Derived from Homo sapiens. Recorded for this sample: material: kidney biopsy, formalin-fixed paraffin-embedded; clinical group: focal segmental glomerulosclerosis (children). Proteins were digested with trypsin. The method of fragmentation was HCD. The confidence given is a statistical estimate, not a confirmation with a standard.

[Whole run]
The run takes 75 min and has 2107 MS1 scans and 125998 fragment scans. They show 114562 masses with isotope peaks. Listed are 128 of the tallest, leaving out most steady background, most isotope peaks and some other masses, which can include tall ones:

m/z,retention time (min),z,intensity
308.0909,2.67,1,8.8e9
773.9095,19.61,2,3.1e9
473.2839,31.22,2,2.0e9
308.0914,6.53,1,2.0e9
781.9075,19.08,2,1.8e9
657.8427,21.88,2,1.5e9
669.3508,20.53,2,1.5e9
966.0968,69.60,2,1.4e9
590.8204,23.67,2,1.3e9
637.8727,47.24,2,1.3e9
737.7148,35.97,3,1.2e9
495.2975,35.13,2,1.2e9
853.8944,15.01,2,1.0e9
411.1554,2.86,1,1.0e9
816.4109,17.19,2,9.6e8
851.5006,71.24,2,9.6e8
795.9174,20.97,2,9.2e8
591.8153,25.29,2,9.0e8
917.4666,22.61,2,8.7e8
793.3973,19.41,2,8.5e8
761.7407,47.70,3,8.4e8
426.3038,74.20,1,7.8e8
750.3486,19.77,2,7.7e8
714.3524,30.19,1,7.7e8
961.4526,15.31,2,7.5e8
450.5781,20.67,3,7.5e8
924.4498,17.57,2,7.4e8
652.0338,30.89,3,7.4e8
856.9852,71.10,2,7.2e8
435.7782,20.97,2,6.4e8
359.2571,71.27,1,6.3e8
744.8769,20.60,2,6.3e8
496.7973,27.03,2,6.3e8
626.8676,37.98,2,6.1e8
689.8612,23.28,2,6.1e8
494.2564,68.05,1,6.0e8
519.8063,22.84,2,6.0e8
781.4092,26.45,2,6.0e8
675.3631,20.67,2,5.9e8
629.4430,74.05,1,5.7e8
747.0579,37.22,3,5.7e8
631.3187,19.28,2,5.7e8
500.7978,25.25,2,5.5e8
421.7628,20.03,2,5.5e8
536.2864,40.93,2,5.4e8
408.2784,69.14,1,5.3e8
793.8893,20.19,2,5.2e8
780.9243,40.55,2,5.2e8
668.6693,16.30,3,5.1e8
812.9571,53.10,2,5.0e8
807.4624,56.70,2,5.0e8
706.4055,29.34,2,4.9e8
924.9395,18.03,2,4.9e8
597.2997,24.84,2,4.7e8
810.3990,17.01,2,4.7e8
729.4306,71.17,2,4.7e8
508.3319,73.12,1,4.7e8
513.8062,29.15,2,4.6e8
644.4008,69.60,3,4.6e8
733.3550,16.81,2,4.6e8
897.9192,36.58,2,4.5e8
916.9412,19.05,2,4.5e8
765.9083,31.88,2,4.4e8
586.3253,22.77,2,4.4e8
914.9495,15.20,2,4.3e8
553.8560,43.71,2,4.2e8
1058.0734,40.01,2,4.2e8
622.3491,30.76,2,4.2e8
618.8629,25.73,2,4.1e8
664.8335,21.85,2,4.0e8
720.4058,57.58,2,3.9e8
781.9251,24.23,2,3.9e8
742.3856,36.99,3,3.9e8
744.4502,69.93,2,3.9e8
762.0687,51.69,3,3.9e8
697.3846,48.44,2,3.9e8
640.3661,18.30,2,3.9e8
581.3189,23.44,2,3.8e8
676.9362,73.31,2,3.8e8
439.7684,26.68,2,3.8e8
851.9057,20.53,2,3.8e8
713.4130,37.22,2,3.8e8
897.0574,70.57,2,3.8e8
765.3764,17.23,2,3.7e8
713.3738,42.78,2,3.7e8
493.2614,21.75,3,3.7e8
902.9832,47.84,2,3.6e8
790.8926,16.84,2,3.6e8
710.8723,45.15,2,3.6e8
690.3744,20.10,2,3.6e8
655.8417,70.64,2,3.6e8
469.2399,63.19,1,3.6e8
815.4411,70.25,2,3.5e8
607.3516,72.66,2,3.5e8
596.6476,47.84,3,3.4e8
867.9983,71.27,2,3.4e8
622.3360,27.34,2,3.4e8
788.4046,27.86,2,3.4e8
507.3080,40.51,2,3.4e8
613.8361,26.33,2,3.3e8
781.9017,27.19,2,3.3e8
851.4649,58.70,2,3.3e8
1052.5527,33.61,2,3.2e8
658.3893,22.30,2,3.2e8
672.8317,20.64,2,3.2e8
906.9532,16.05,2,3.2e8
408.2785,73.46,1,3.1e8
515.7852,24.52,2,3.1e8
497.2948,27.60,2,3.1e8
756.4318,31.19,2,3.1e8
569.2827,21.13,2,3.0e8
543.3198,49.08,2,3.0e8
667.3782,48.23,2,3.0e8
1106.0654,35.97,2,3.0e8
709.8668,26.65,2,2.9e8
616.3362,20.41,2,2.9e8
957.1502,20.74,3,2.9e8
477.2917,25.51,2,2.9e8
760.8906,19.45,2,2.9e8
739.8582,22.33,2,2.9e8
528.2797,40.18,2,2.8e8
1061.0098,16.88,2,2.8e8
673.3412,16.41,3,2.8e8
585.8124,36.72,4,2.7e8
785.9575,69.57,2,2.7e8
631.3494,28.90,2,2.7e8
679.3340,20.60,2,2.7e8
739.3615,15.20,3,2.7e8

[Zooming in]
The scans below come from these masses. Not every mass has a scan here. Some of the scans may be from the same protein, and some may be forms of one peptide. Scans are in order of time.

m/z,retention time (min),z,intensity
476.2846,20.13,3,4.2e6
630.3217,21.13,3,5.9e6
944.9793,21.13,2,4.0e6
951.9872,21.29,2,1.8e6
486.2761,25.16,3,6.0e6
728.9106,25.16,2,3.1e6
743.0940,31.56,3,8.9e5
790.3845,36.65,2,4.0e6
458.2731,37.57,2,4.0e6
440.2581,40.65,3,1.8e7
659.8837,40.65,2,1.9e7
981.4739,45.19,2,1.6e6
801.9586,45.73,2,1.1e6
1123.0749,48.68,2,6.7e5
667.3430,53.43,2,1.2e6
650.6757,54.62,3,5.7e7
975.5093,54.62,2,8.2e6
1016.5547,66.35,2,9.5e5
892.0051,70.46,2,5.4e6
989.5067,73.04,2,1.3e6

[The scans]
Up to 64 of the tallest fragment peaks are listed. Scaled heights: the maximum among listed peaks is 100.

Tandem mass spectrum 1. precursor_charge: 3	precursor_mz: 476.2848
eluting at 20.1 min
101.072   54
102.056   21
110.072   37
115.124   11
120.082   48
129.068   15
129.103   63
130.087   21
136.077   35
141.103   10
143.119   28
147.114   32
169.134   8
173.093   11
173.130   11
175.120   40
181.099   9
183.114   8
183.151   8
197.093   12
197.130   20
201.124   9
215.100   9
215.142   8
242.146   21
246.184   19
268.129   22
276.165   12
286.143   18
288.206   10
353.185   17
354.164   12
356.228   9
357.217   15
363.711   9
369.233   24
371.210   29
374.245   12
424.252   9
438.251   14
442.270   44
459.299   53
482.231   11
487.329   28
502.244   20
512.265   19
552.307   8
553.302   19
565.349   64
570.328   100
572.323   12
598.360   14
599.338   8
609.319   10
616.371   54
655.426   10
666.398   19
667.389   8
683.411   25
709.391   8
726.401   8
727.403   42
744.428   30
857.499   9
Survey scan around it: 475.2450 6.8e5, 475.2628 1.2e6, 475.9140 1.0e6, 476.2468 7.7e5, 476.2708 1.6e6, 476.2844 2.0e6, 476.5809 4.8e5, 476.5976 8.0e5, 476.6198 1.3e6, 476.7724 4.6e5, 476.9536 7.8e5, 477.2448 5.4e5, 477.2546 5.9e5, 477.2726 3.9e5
Annotation:
147.114  y1+ +K
246.184  y2+ +V
374.245  y3+ +Q
487.329  y4+ +L
616.371  y5+ +E
744.428  y6+ +Q
857.499  y7+ +L
442.270  b4+
570.328  b5+ +Q
683.411  b6+ +L
129.103  y1-H2O+
130.087  y1-NH3+
357.217  y3-NH3+
598.360  y5-H2O+
599.338  y5-NH3+
727.403  y6-NH3+
363.711  y6-H2O++
424.252  b4-H2O+
552.307  b5-H2O+
553.302  b5-NH3+
666.398  b6-NH3+
115.124  a1+
101.072  Q immonium
102.056  E immonium
Peptide: K[+14.0157]VEAQLQELQVK
Probability correct: 0.80
Runners-up: KVE[+14.0157]AQLQELQVK (confidence 0.10)
The fragments leave the site open.
Protein: Myosin-9 (MYH9, P35579)

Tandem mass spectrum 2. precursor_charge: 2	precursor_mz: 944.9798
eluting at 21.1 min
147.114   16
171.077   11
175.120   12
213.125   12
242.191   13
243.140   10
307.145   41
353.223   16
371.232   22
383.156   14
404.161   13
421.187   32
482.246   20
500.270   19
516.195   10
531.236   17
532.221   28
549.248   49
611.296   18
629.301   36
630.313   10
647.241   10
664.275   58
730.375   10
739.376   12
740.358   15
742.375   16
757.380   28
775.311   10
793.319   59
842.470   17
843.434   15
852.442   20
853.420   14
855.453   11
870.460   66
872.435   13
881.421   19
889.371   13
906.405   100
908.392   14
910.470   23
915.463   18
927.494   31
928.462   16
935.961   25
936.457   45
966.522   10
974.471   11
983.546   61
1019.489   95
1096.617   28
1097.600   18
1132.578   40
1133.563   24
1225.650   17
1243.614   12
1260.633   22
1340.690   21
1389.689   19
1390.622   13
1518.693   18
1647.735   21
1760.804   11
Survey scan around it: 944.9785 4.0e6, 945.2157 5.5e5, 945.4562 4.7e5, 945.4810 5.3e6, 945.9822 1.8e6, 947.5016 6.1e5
Annotation:
147.114  y1+ +K
307.145  y2+ +C[+57.0215]
421.187  y3+ +N
549.248  y4+ +Q
664.275  y5+ +D
793.319  y6+ +E
906.405  y7+ +L
1019.489  y8+ +I
1132.578  y9+ +I
1260.633  y10+ +Q
1389.689  y11+ +E
1518.693  y12+ +E
1647.735  y13+ +E
1760.804  y14+ +L
242.191  b2+ +KL
371.232  b3+ +E
500.270  b4+ +E
757.380  b6+ +EQ
870.460  b7+ +I
983.546  b8+ +I
1096.617  b9+ +L
1225.650  b10+ +E
1340.690  b11+ +D
404.161  y3-NH3+
531.236  y4-H2O+
532.221  y4-NH3+
647.241  y5-NH3+
775.311  y6-H2O+
889.371  y7-NH3+
1243.614  y10-NH3+
353.223  b3-H2O+
611.296  b5-H2O+
739.376  b6-H2O+
740.358  b6-NH3+
852.442  b7-H2O+
853.420  b7-NH3+
966.522  b8-NH3+
842.470  a7+
935.961  prec-H2O++
936.457  prec-NH3++
516.195  internal EEEQ
Peptide: KLEEEQIILEDQNC[+57.0215]K
Probability correct: 0.99
Protein: Myosin-9 (MYH9, P35579)

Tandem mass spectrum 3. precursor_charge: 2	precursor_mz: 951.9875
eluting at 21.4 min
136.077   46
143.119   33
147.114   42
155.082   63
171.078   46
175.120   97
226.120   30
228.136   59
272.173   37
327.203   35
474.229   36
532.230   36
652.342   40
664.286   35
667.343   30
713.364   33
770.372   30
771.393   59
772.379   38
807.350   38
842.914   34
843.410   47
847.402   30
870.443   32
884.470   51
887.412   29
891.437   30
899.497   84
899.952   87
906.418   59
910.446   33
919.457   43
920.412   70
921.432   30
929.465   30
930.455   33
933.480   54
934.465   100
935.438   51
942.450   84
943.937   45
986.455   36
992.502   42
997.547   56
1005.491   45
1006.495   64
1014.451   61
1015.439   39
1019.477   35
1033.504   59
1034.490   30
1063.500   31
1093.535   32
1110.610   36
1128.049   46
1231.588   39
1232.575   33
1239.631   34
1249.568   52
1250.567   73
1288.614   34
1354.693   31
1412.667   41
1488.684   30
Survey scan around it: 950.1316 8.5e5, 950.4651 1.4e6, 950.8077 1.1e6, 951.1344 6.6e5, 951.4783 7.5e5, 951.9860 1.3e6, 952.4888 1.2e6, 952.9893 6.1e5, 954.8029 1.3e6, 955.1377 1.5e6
Annotation: -
Peptide: unknown

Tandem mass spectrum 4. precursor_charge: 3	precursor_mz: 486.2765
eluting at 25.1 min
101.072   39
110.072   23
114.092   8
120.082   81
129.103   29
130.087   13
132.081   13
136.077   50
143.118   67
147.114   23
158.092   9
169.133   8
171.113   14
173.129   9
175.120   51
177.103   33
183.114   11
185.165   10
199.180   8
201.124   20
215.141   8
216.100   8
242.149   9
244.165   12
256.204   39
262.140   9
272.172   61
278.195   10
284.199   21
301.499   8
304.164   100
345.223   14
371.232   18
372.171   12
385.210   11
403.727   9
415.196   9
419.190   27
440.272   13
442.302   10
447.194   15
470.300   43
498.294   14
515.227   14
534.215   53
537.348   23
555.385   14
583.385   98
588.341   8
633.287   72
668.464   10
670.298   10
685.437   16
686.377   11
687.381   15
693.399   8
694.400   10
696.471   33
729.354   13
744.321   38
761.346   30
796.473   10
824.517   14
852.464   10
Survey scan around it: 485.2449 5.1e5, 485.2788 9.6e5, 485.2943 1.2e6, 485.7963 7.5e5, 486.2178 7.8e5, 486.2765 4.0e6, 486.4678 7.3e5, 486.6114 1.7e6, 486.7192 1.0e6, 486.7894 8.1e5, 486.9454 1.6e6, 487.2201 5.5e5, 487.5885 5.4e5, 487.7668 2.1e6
Annotation:
175.120  y1+ +R
304.164  y2+ +E
419.190  y3+ +D
534.215  y4+ +D
633.287  y5+ +V
761.346  y6+ +Q
256.204  b2+ +LK[+14.0157]
371.232  b3+ +D
470.300  b4+ +V
583.385  b5+ +L
696.471  b6+ +L
158.092  y1-NH3+
744.321  y6-NH3+
372.171  y6-H2O++
442.302  a4+
101.072  Q immonium
Peptide: LK[+14.0157]DVLLQVDDER
Probability correct: 0.85
Protein: Myosin-9 (MYH9, P35579)

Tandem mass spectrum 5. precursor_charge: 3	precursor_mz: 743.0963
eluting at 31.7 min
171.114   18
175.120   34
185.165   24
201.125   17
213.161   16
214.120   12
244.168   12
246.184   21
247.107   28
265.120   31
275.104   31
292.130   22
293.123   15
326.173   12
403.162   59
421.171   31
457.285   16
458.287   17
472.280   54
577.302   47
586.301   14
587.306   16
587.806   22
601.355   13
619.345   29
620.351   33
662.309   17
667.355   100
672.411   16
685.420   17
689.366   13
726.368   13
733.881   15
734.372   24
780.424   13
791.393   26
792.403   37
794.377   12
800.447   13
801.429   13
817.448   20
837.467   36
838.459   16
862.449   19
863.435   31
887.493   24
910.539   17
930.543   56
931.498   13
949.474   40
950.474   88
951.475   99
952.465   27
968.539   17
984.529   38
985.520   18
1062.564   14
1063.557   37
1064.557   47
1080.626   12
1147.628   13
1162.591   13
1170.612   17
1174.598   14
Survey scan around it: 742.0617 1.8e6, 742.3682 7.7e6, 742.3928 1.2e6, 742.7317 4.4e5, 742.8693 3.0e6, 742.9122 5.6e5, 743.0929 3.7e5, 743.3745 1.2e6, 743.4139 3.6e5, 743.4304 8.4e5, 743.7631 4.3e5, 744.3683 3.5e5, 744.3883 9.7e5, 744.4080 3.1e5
Annotation:
175.120  y1+ +R
601.355  y5+
672.411  y6+ +A
800.447  y7+ +Q
887.493  y8+ +S
1147.628  y10+ +PY
213.161  b2+ +VI
472.280  b5+ +STA
685.420  b7+ +K[+14.0157]A
910.539  b10+ +PGA
1080.626  b12+ +IG
185.165  a2+
Peptide: VISTAK[+14.0157]APGAIGPYSQAVLVDR
Probability correct: 0.35
Protein: 2-iminobutanoate/2-iminopropanoate deaminase (RIDA, P52758), if the peptide is right

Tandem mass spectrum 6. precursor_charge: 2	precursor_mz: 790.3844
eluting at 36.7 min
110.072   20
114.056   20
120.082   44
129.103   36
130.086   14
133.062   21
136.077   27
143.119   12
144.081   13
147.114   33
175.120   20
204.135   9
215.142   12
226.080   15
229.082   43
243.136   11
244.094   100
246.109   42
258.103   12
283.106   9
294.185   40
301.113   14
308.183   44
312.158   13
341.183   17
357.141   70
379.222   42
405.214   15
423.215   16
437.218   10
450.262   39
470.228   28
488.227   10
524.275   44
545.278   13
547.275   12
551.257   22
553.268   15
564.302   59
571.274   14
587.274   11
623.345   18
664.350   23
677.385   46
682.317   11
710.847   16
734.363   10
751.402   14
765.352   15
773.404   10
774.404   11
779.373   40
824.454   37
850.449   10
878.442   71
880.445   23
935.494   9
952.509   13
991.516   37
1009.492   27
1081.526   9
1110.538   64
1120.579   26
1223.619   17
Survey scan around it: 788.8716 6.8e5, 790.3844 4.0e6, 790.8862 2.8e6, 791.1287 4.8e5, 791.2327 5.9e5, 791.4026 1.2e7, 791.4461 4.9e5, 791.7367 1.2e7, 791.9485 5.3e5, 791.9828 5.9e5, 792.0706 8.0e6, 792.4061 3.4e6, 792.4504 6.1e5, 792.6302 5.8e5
Annotation:
147.114  y1+ +K
294.185  y2+ +F
524.275  y4+ +TE
623.345  y5+ +V
751.402  y6+ +Q
880.445  y7+ +E
1009.492  y8+ +E
1110.538  y9+ +T
1223.619  y10+ +L
114.056  b1+ +[+42.0106]-A
229.082  b2+ +D
357.141  b3+ +Q
470.228  b4+ +L
571.274  b5+ +T
129.103  y1-H2O+
130.086  y1-NH3+
405.214  y3-H2O+
553.268  b5-H2O+
682.317  b6-H2O+
120.082  F immonium
Peptide: [+42.0106]-ADQLTEEQVTEFK
Probability correct: 0.99
Protein: Calmodulin-like protein 3 (CALML3, P27482)

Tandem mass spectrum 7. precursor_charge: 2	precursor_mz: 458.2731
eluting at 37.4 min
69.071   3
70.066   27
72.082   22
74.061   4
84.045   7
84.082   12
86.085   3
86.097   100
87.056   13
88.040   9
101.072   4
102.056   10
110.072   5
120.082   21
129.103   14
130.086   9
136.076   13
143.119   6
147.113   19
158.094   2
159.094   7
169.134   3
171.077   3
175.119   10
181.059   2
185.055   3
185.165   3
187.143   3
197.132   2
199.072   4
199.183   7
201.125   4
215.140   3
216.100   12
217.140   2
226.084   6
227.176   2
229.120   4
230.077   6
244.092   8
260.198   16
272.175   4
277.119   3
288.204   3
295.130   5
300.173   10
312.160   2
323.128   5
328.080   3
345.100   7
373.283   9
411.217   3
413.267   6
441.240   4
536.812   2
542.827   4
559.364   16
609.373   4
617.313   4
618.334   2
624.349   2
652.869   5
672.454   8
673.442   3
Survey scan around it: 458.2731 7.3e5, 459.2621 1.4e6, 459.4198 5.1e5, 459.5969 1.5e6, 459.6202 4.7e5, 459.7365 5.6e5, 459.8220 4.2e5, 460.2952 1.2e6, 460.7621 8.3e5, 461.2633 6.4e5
Annotation:
147.113  y1+ +K
260.198  y2+ +L
373.283  y3+ +L
559.364  y4+ +W
672.454  y5+ +I
244.092  b2+ +NE
129.103  y1-H2O+
130.086  y1-NH3+
226.084  b2-H2O+
87.056  a1+
216.100  a2+
199.183  internal LL-CO
227.176  internal LL
272.175  internal IW-CO
300.173  internal IW
84.045  E-H2O immonium
84.082  K-NH3 immonium
86.097  L/I immonium
102.056  E immonium
159.094  W immonium
Peptide: NEIWLLK
Probability correct: 0.98
Protein: Heme-binding protein 1 (HEBP1, Q9NRV9)

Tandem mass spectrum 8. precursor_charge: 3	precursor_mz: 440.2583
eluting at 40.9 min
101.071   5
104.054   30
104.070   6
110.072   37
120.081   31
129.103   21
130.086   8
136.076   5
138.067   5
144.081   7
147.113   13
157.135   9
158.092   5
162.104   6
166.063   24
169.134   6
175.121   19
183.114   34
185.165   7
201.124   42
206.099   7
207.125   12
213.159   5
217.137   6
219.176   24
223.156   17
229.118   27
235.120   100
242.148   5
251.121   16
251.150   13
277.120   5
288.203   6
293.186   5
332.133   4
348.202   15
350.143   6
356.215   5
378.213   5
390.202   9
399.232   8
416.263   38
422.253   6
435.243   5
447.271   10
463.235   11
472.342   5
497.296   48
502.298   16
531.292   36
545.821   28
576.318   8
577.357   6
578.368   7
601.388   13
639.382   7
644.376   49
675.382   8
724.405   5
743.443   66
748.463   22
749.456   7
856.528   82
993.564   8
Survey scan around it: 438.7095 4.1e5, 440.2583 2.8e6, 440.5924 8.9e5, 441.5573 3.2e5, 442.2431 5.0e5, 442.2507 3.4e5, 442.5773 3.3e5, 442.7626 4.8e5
Annotation:
175.121  y1+ +R
288.203  y2+ +L
416.263  y3+ +Q
531.292  y4+ +D
644.376  y5+ +L
743.443  y6+ +V
856.528  y7+ +L
497.296  y8++ +H
545.821  y9++ +P
229.118  b2+ +LD
463.235  b4+ +PH
576.318  b5+ +L
675.382  b6+ +V
158.092  y1-NH3+
399.232  y3-NH3+
201.124  a2+
185.165  internal LV-CO
207.125  internal PH-CO
213.159  internal LV
223.156  internal HL-CO
235.120  internal PH
251.150  internal HL
348.202  internal PHL
447.271  internal PHLV
101.071  Q immonium
110.072  H immonium
Peptide: LDPHLVLDQLR
Probability correct: 0.99
Protein: Myosin-9 (MYH9, P35579) (or a close relative)

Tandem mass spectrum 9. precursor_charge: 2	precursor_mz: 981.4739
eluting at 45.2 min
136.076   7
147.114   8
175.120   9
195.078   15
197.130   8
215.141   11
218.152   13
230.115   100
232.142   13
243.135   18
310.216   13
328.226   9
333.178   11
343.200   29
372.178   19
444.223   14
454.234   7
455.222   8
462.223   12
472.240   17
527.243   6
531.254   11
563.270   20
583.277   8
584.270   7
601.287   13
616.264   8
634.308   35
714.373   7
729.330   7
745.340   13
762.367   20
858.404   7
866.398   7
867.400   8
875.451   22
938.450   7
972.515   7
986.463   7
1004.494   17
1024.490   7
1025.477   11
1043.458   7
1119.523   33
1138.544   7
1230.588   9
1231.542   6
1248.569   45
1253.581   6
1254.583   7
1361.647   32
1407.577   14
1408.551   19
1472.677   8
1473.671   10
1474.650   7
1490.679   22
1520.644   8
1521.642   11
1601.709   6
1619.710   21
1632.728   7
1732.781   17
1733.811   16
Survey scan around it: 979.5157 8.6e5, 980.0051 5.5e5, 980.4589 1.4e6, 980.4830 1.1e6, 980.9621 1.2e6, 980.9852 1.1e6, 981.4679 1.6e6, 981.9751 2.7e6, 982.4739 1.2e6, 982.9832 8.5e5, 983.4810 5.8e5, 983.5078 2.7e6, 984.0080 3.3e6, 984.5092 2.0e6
Annotation:
147.114  y1+ +K
218.152  y2+ +A
333.178  y3+ +D
462.223  y4+ +E
563.270  y5+ +T
634.308  y6+ +A
762.367  y7+ +Q
875.451  y8+ +L
1004.494  y9+ +E
1119.523  y10+ +D
1248.569  y11+ +E
1361.647  y12+ +L
1490.679  y13+ +E
230.115  b2+ +TQ
343.200  b3+ +L
472.240  b4+ +E
601.287  b5+ +E
714.373  b6+ +L
745.340  y7-NH3+
1231.542  y11-NH3+
616.264  y11-NH3++
1472.677  y13-H2O+
1473.671  y13-NH3+
1601.709  y14-H2O+
858.404  y15-NH3++
454.234  b4-H2O+
455.222  b4-NH3+
583.277  b5-H2O+
215.141  internal LE-CO
243.135  internal LE
372.178  internal LEE
Peptide: TQLEELEDELQATEDAK
Probability correct: 0.99
Protein: Myosin-9 (MYH9, P35579) (or a close relative)

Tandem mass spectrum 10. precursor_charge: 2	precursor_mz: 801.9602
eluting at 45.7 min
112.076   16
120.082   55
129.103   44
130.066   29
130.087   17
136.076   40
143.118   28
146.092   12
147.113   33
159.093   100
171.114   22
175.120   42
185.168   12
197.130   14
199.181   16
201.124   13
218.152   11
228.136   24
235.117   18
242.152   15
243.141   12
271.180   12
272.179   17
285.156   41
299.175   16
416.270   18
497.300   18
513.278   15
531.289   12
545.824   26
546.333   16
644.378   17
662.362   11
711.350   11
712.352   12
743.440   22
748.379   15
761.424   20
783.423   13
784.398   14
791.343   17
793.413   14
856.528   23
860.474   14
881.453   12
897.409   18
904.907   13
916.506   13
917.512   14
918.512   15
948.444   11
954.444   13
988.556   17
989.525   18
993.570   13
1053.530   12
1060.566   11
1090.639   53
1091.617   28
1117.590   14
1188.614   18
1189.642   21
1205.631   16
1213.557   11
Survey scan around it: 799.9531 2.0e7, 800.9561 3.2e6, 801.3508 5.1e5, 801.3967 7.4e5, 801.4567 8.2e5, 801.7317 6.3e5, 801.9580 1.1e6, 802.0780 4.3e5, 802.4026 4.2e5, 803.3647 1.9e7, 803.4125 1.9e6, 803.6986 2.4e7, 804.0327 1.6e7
Relative to scan 8, the neutral mass is about 284.15 Da heavier. Shared peaks include that scan's y1+, y4+, y5+, y6+, y7+, y8++ and y9++. Moved by the same mass: that scan's b5+ to 860.474 (b8+ here).
Annotation:
175.120  y1+ +R
531.289  y4+ +DQL
644.378  y5+ +L
743.440  y6+ +V
856.528  y7+ +L
993.570  y8+ +H
497.300  y8++
1090.639  y9+ +P
545.824  y9++
285.156  b3+ +AGK[+27.9949]
860.474  b8+
271.180  y2-NH3+
513.278  y4-H2O+
1188.614  y10-NH3+
Peptide: AGK[+27.9949]LDPHLVLDQLR
Probability correct: 0.65
Runners-up: [+27.9949]-AGKLDPHLVLDQLR (confidence 0.25)
The fragments leave the site open.
Protein: Myosin-9 (MYH9, P35579) (or a close relative)

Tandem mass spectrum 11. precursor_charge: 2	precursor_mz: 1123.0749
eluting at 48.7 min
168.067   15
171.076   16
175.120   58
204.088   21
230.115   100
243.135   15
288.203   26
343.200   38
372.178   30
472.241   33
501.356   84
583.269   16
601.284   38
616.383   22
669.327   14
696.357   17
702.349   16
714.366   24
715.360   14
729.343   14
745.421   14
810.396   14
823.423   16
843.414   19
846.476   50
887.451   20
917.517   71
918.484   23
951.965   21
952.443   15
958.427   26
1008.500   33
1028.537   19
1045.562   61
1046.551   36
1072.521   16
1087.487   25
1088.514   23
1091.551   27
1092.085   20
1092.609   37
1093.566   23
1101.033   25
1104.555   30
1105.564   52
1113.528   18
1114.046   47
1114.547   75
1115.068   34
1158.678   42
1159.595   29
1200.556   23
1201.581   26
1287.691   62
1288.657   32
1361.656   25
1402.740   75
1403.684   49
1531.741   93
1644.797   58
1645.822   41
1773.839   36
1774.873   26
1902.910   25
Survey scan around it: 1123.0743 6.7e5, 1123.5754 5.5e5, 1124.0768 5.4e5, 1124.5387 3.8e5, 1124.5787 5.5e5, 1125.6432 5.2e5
Compared with scan 9, this peptide measures about 283.20 Da heavier. Shared peaks include scan 9's b2+, b3+, b4+, b5+ and b6+. Moved by the same mass: scan 9's y2+ to 501.356 (y4+ here), y3+ to 616.383 (y5+ here), y4+ to 745.421 (y6+ here), y5+ to 846.476 (y7+ here), y6+ to 917.517 (y8+ here).
Annotation:
175.120  y1+ +R
288.203  y2+ +L
501.356  y4+ +AK[+14.0157]
616.383  y5+ +D
745.421  y6+ +E
846.476  y7+ +T
917.517  y8+ +A
1045.562  y9+ +Q
1287.691  y11+ +EL
1402.740  y12+ +D
1531.741  y13+ +E
887.451  y15++ +EL
1902.910  y16+ +E
951.965  y16++
1008.500  y17++ +L
1072.521  y18++ +Q
230.115  b2+ +TQ
343.200  b3+ +L
472.241  b4+ +E
601.284  b5+ +E
714.366  b6+ +L
843.414  b7+ +E
958.427  b8+ +D
1087.487  b9+ +E
1200.556  b10+ +L
1028.537  y9-NH3+
583.269  b5-H2O+
696.357  b6-H2O+
1114.046  prec-H2O++
1114.547  prec-NH3++
243.135  internal LE
372.178  internal LEE
Peptide: TQLEELEDELQATEDAK[+14.0157]LR
Probability correct: 0.85
Protein: Myosin-9 (MYH9, P35579) (or a close relative)

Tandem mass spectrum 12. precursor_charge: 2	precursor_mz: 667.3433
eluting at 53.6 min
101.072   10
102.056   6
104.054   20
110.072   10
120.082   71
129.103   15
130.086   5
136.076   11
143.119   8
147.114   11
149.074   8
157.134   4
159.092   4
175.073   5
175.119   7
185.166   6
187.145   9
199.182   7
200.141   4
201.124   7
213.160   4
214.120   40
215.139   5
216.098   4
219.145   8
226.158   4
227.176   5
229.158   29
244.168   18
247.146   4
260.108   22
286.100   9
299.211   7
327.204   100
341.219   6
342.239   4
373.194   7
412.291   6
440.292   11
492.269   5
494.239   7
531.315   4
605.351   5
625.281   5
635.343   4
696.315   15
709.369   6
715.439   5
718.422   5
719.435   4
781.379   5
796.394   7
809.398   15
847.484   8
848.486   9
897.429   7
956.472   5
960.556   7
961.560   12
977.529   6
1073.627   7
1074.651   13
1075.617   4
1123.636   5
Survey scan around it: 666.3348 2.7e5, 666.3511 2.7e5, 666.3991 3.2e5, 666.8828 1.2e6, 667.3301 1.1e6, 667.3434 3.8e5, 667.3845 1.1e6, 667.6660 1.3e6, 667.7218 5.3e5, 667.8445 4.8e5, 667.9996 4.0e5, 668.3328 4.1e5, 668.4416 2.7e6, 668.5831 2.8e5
Annotation:
147.114  y1+ +K
531.315  y5+
715.439  y7+ +AI
977.529  y9+ +DF
286.100  b2+ +[+27.9949]-EQ
129.103  y1-H2O+
130.086  y1-NH3+
200.141  y2-H2O+
201.124  y2-NH3+
101.072  Q immonium
102.056  E immonium
120.082  F immonium
Peptide: [+27.9949]-EQADFAIEALAK
Probability correct: 0.30
Runners-up: [+27.9949]-EQADFALEALAK (confidence 0.10)
These differ only by I and L, which have the same mass.
Protein: Myosin-9 (MYH9, P35579) (or a close relative), if the peptide is right

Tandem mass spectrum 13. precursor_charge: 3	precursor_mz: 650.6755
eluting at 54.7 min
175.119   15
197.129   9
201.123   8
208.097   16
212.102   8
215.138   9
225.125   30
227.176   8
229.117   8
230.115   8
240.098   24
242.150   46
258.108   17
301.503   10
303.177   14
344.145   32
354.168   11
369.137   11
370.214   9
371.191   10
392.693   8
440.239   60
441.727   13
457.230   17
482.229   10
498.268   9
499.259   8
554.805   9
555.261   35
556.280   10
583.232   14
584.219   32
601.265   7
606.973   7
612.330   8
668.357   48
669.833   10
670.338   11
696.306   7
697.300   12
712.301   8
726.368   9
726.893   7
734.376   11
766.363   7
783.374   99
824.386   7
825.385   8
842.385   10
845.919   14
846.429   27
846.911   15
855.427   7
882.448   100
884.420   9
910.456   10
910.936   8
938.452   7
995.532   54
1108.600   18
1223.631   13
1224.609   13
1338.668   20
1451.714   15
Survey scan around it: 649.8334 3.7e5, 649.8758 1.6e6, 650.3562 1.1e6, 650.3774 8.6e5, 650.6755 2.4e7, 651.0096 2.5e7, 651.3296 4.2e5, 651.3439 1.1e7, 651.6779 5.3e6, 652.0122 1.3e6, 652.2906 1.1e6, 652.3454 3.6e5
Annotation:
175.119  y1+ +R
303.177  y2+ +Q
440.239  y3+ +H
555.261  y4+ +D
668.357  y5+ +L
783.374  y6+ +D
882.448  y7+ +V
441.727  y7++
995.532  y8+ +L
498.268  y8++
1108.600  y9+ +L
554.805  y9++
1223.631  y10+ +D
1338.668  y11+ +D
669.833  y11++
726.368  y12++ +L
242.150  b2+ +LQ
370.214  b3+ +Q
499.259  b4+ +E
612.330  b5+ +L
842.385  b7+ +DD
766.363  y6-NH3+
845.919  y14-H2O++
846.429  y14-NH3++
910.456  y15-NH3++
225.125  b2-NH3+
482.229  b4-NH3+
824.386  b7-H2O+
938.452  b8-NH3+
201.123  internal LD-CO
227.176  internal LL
229.117  internal LD
230.115  internal QE-CO
240.098  internal QE-H2O
258.108  internal QE
344.145  internal LDD
371.191  internal QEL
457.230  internal LDDL
670.338  y11++ 13C
Peptide: LQQELDDLLVDLDHQR
Probability correct: 0.99
Protein: Myosin-9 (MYH9, P35579)

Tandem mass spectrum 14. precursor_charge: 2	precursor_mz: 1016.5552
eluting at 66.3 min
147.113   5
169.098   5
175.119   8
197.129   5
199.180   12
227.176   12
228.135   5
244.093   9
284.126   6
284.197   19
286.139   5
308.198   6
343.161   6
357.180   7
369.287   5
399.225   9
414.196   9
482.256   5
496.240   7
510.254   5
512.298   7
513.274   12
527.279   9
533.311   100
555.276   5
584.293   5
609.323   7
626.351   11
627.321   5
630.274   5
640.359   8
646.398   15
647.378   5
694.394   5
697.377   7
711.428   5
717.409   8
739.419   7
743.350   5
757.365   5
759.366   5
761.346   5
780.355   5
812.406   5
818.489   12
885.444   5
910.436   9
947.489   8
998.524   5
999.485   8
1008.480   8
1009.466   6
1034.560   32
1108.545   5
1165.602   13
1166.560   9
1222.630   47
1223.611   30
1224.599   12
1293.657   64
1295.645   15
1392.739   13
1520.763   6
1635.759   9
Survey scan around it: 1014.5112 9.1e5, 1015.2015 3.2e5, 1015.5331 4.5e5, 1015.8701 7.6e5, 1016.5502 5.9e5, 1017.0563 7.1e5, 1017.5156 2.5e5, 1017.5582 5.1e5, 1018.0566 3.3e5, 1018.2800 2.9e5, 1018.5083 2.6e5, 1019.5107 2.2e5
Annotation: -
Peptide: not identified

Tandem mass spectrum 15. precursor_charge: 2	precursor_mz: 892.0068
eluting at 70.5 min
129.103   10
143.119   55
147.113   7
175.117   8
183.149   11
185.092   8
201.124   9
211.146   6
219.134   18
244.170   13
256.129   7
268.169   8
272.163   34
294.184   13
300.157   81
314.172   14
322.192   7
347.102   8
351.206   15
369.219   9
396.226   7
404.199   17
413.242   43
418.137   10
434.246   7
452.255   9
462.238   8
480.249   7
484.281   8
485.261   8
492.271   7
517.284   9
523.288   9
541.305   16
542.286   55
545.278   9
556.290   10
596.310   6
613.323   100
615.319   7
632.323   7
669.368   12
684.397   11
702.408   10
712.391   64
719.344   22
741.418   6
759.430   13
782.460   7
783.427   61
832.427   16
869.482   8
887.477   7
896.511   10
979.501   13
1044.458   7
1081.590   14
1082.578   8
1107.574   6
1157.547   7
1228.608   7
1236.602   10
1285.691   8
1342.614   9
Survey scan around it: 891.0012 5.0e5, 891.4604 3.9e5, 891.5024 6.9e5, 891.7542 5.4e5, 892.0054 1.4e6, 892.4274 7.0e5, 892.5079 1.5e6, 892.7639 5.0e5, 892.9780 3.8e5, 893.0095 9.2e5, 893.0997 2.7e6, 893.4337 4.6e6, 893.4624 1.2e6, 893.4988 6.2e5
Annotation:
219.134  y2+ +SL
492.271  y5+ +TTA
702.408  y7+ +PL
759.430  y8+ +G
887.477  y9+ +Q
300.157  b2+ +[+57.0215]-IE
413.242  b3+ +I
542.286  b4+ +E
613.323  b5+ +A
712.391  b6+ +V
783.427  b7+ +A
896.511  b8+ +I
1081.590  b10+ +QG
201.124  y2-H2O+
684.397  y7-H2O+
741.418  y8-H2O+
869.482  y9-H2O+
143.119  a1+
272.163  a2+
183.149  internal PL-CO
211.146  internal PL
268.169  internal GPL
314.172  internal IEA
396.226  internal IQGP
484.281  internal PLTTA
Peptide: [+57.0215]-IEIEAVAIQGPLTTASL
Probability correct: 0.75
Protein: 2-iminobutanoate/2-iminopropanoate deaminase (RIDA, P52758), if the peptide is right

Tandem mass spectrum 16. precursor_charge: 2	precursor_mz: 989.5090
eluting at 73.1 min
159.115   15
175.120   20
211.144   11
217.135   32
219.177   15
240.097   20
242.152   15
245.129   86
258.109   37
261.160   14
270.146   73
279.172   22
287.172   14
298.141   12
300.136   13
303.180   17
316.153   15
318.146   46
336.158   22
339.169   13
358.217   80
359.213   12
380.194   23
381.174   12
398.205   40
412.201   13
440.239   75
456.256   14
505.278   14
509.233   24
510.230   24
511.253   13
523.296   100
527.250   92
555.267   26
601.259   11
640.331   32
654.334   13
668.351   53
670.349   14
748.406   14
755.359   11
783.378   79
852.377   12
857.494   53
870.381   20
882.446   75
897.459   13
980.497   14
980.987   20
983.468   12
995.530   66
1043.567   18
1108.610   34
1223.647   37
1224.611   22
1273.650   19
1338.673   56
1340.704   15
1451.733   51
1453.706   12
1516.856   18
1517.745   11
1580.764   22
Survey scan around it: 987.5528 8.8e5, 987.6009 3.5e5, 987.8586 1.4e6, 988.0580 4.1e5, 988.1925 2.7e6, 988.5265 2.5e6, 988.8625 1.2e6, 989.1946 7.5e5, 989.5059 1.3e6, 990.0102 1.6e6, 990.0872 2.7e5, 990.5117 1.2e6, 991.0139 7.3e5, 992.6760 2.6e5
Against scan 13, the neutral mass is about 28.00 Da heavier. Recurring here: scan 13's y4+, y5+, y6+, y7+, y8+, y9+, y10+ and y11+. Moved by the same mass: scan 13's b2+ to 270.146, b3+ to 398.205, b4+ to 527.250, b5+ to 640.331, b7+ to 870.381.
Annotation:
175.120  y1+ +R
303.180  y2+ +Q
440.239  y3+ +H
555.267  y4+ +D
668.351  y5+ +L
783.378  y6+ +D
882.446  y7+ +V
995.530  y8+ +L
1108.610  y9+ +L
1223.647  y10+ +D
1338.673  y11+ +D
1451.733  y12+ +L
270.146  b2+ +[+27.9949]-LQ
398.205  b3+ +Q
527.250  b4+ +E
640.331  b5+ +L
755.359  b6+ +D
870.381  b7+ +D
983.468  b8+ +L
380.194  b3-H2O+
381.174  b3-NH3+
509.233  b4-H2O+
852.377  b7-H2O+
242.152  a2+
980.497  prec-H2O++
980.987  prec-NH3++
240.097  internal QE-H2O
258.109  internal QE
Peptide: [+27.9949]-LQQELDDLLVDLDHQR
Probability correct: 0.80
Protein: Myosin-9 (MYH9, P35579), if the peptide is right

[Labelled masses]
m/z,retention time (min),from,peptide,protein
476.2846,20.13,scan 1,K[+14.0157]VEAQLQELQVK (site uncertain),MYH9
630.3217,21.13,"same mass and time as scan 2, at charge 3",KLEEEQIILEDQNC[+57.0215]K,MYH9
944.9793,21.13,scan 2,KLEEEQIILEDQNC[+57.0215]K,MYH9
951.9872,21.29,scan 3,unknown,-
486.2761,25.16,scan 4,LK[+14.0157]DVLLQVDDER,MYH9
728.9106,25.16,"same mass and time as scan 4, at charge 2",LK[+14.0157]DVLLQVDDER,MYH9
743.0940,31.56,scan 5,VISTAK[+14.0157]APGAIGPYSQAVLVDR (only a guess),"RIDA, if the peptide is right"
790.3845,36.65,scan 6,[+42.0106]-ADQLTEEQVTEFK,CALML3
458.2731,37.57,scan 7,NEIWLLK,HEBP1
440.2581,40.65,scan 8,LDPHLVLDQLR,MYH9 (or a close relative)
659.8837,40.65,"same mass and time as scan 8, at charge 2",LDPHLVLDQLR,MYH9 (or a close relative)
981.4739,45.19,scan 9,TQLEELEDELQATEDAK,MYH9 (or a close relative)
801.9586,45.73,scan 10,AGK[+27.9949]LDPHLVLDQLR (site uncertain),MYH9 (or a close relative)
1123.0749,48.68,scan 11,TQLEELEDELQATEDAK[+14.0157]LR,MYH9 (or a close relative)
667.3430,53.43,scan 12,[+27.9949]-EQADFAIEALAK (only a guess),"MYH9 (or a close relative), if the peptide is right"
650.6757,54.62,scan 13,LQQELDDLLVDLDHQR,MYH9
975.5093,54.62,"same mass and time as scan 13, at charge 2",LQQELDDLLVDLDHQR,MYH9
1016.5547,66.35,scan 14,unknown,-
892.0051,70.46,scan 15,[+57.0215]-IEIEAVAIQGPLTTASL (uncertain),"RIDA, if the peptide is right"
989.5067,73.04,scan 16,[+27.9949]-LQQELDDLLVDLDHQR (uncertain),"MYH9, if the peptide is right"

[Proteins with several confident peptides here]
- Scans 1, 2, 4, 8, 9, 10, 11 and 13: 8 peptides of Myosin-9 (MYH9, P35579). These scans cover residues 680-693, 975-989, 1249-1260, 1418-1433, 1539-1557 and 1844-1855 of its 1960 residues. 4 of the peptides could also come from a close relative. Scans 12 and 16 may belong here too.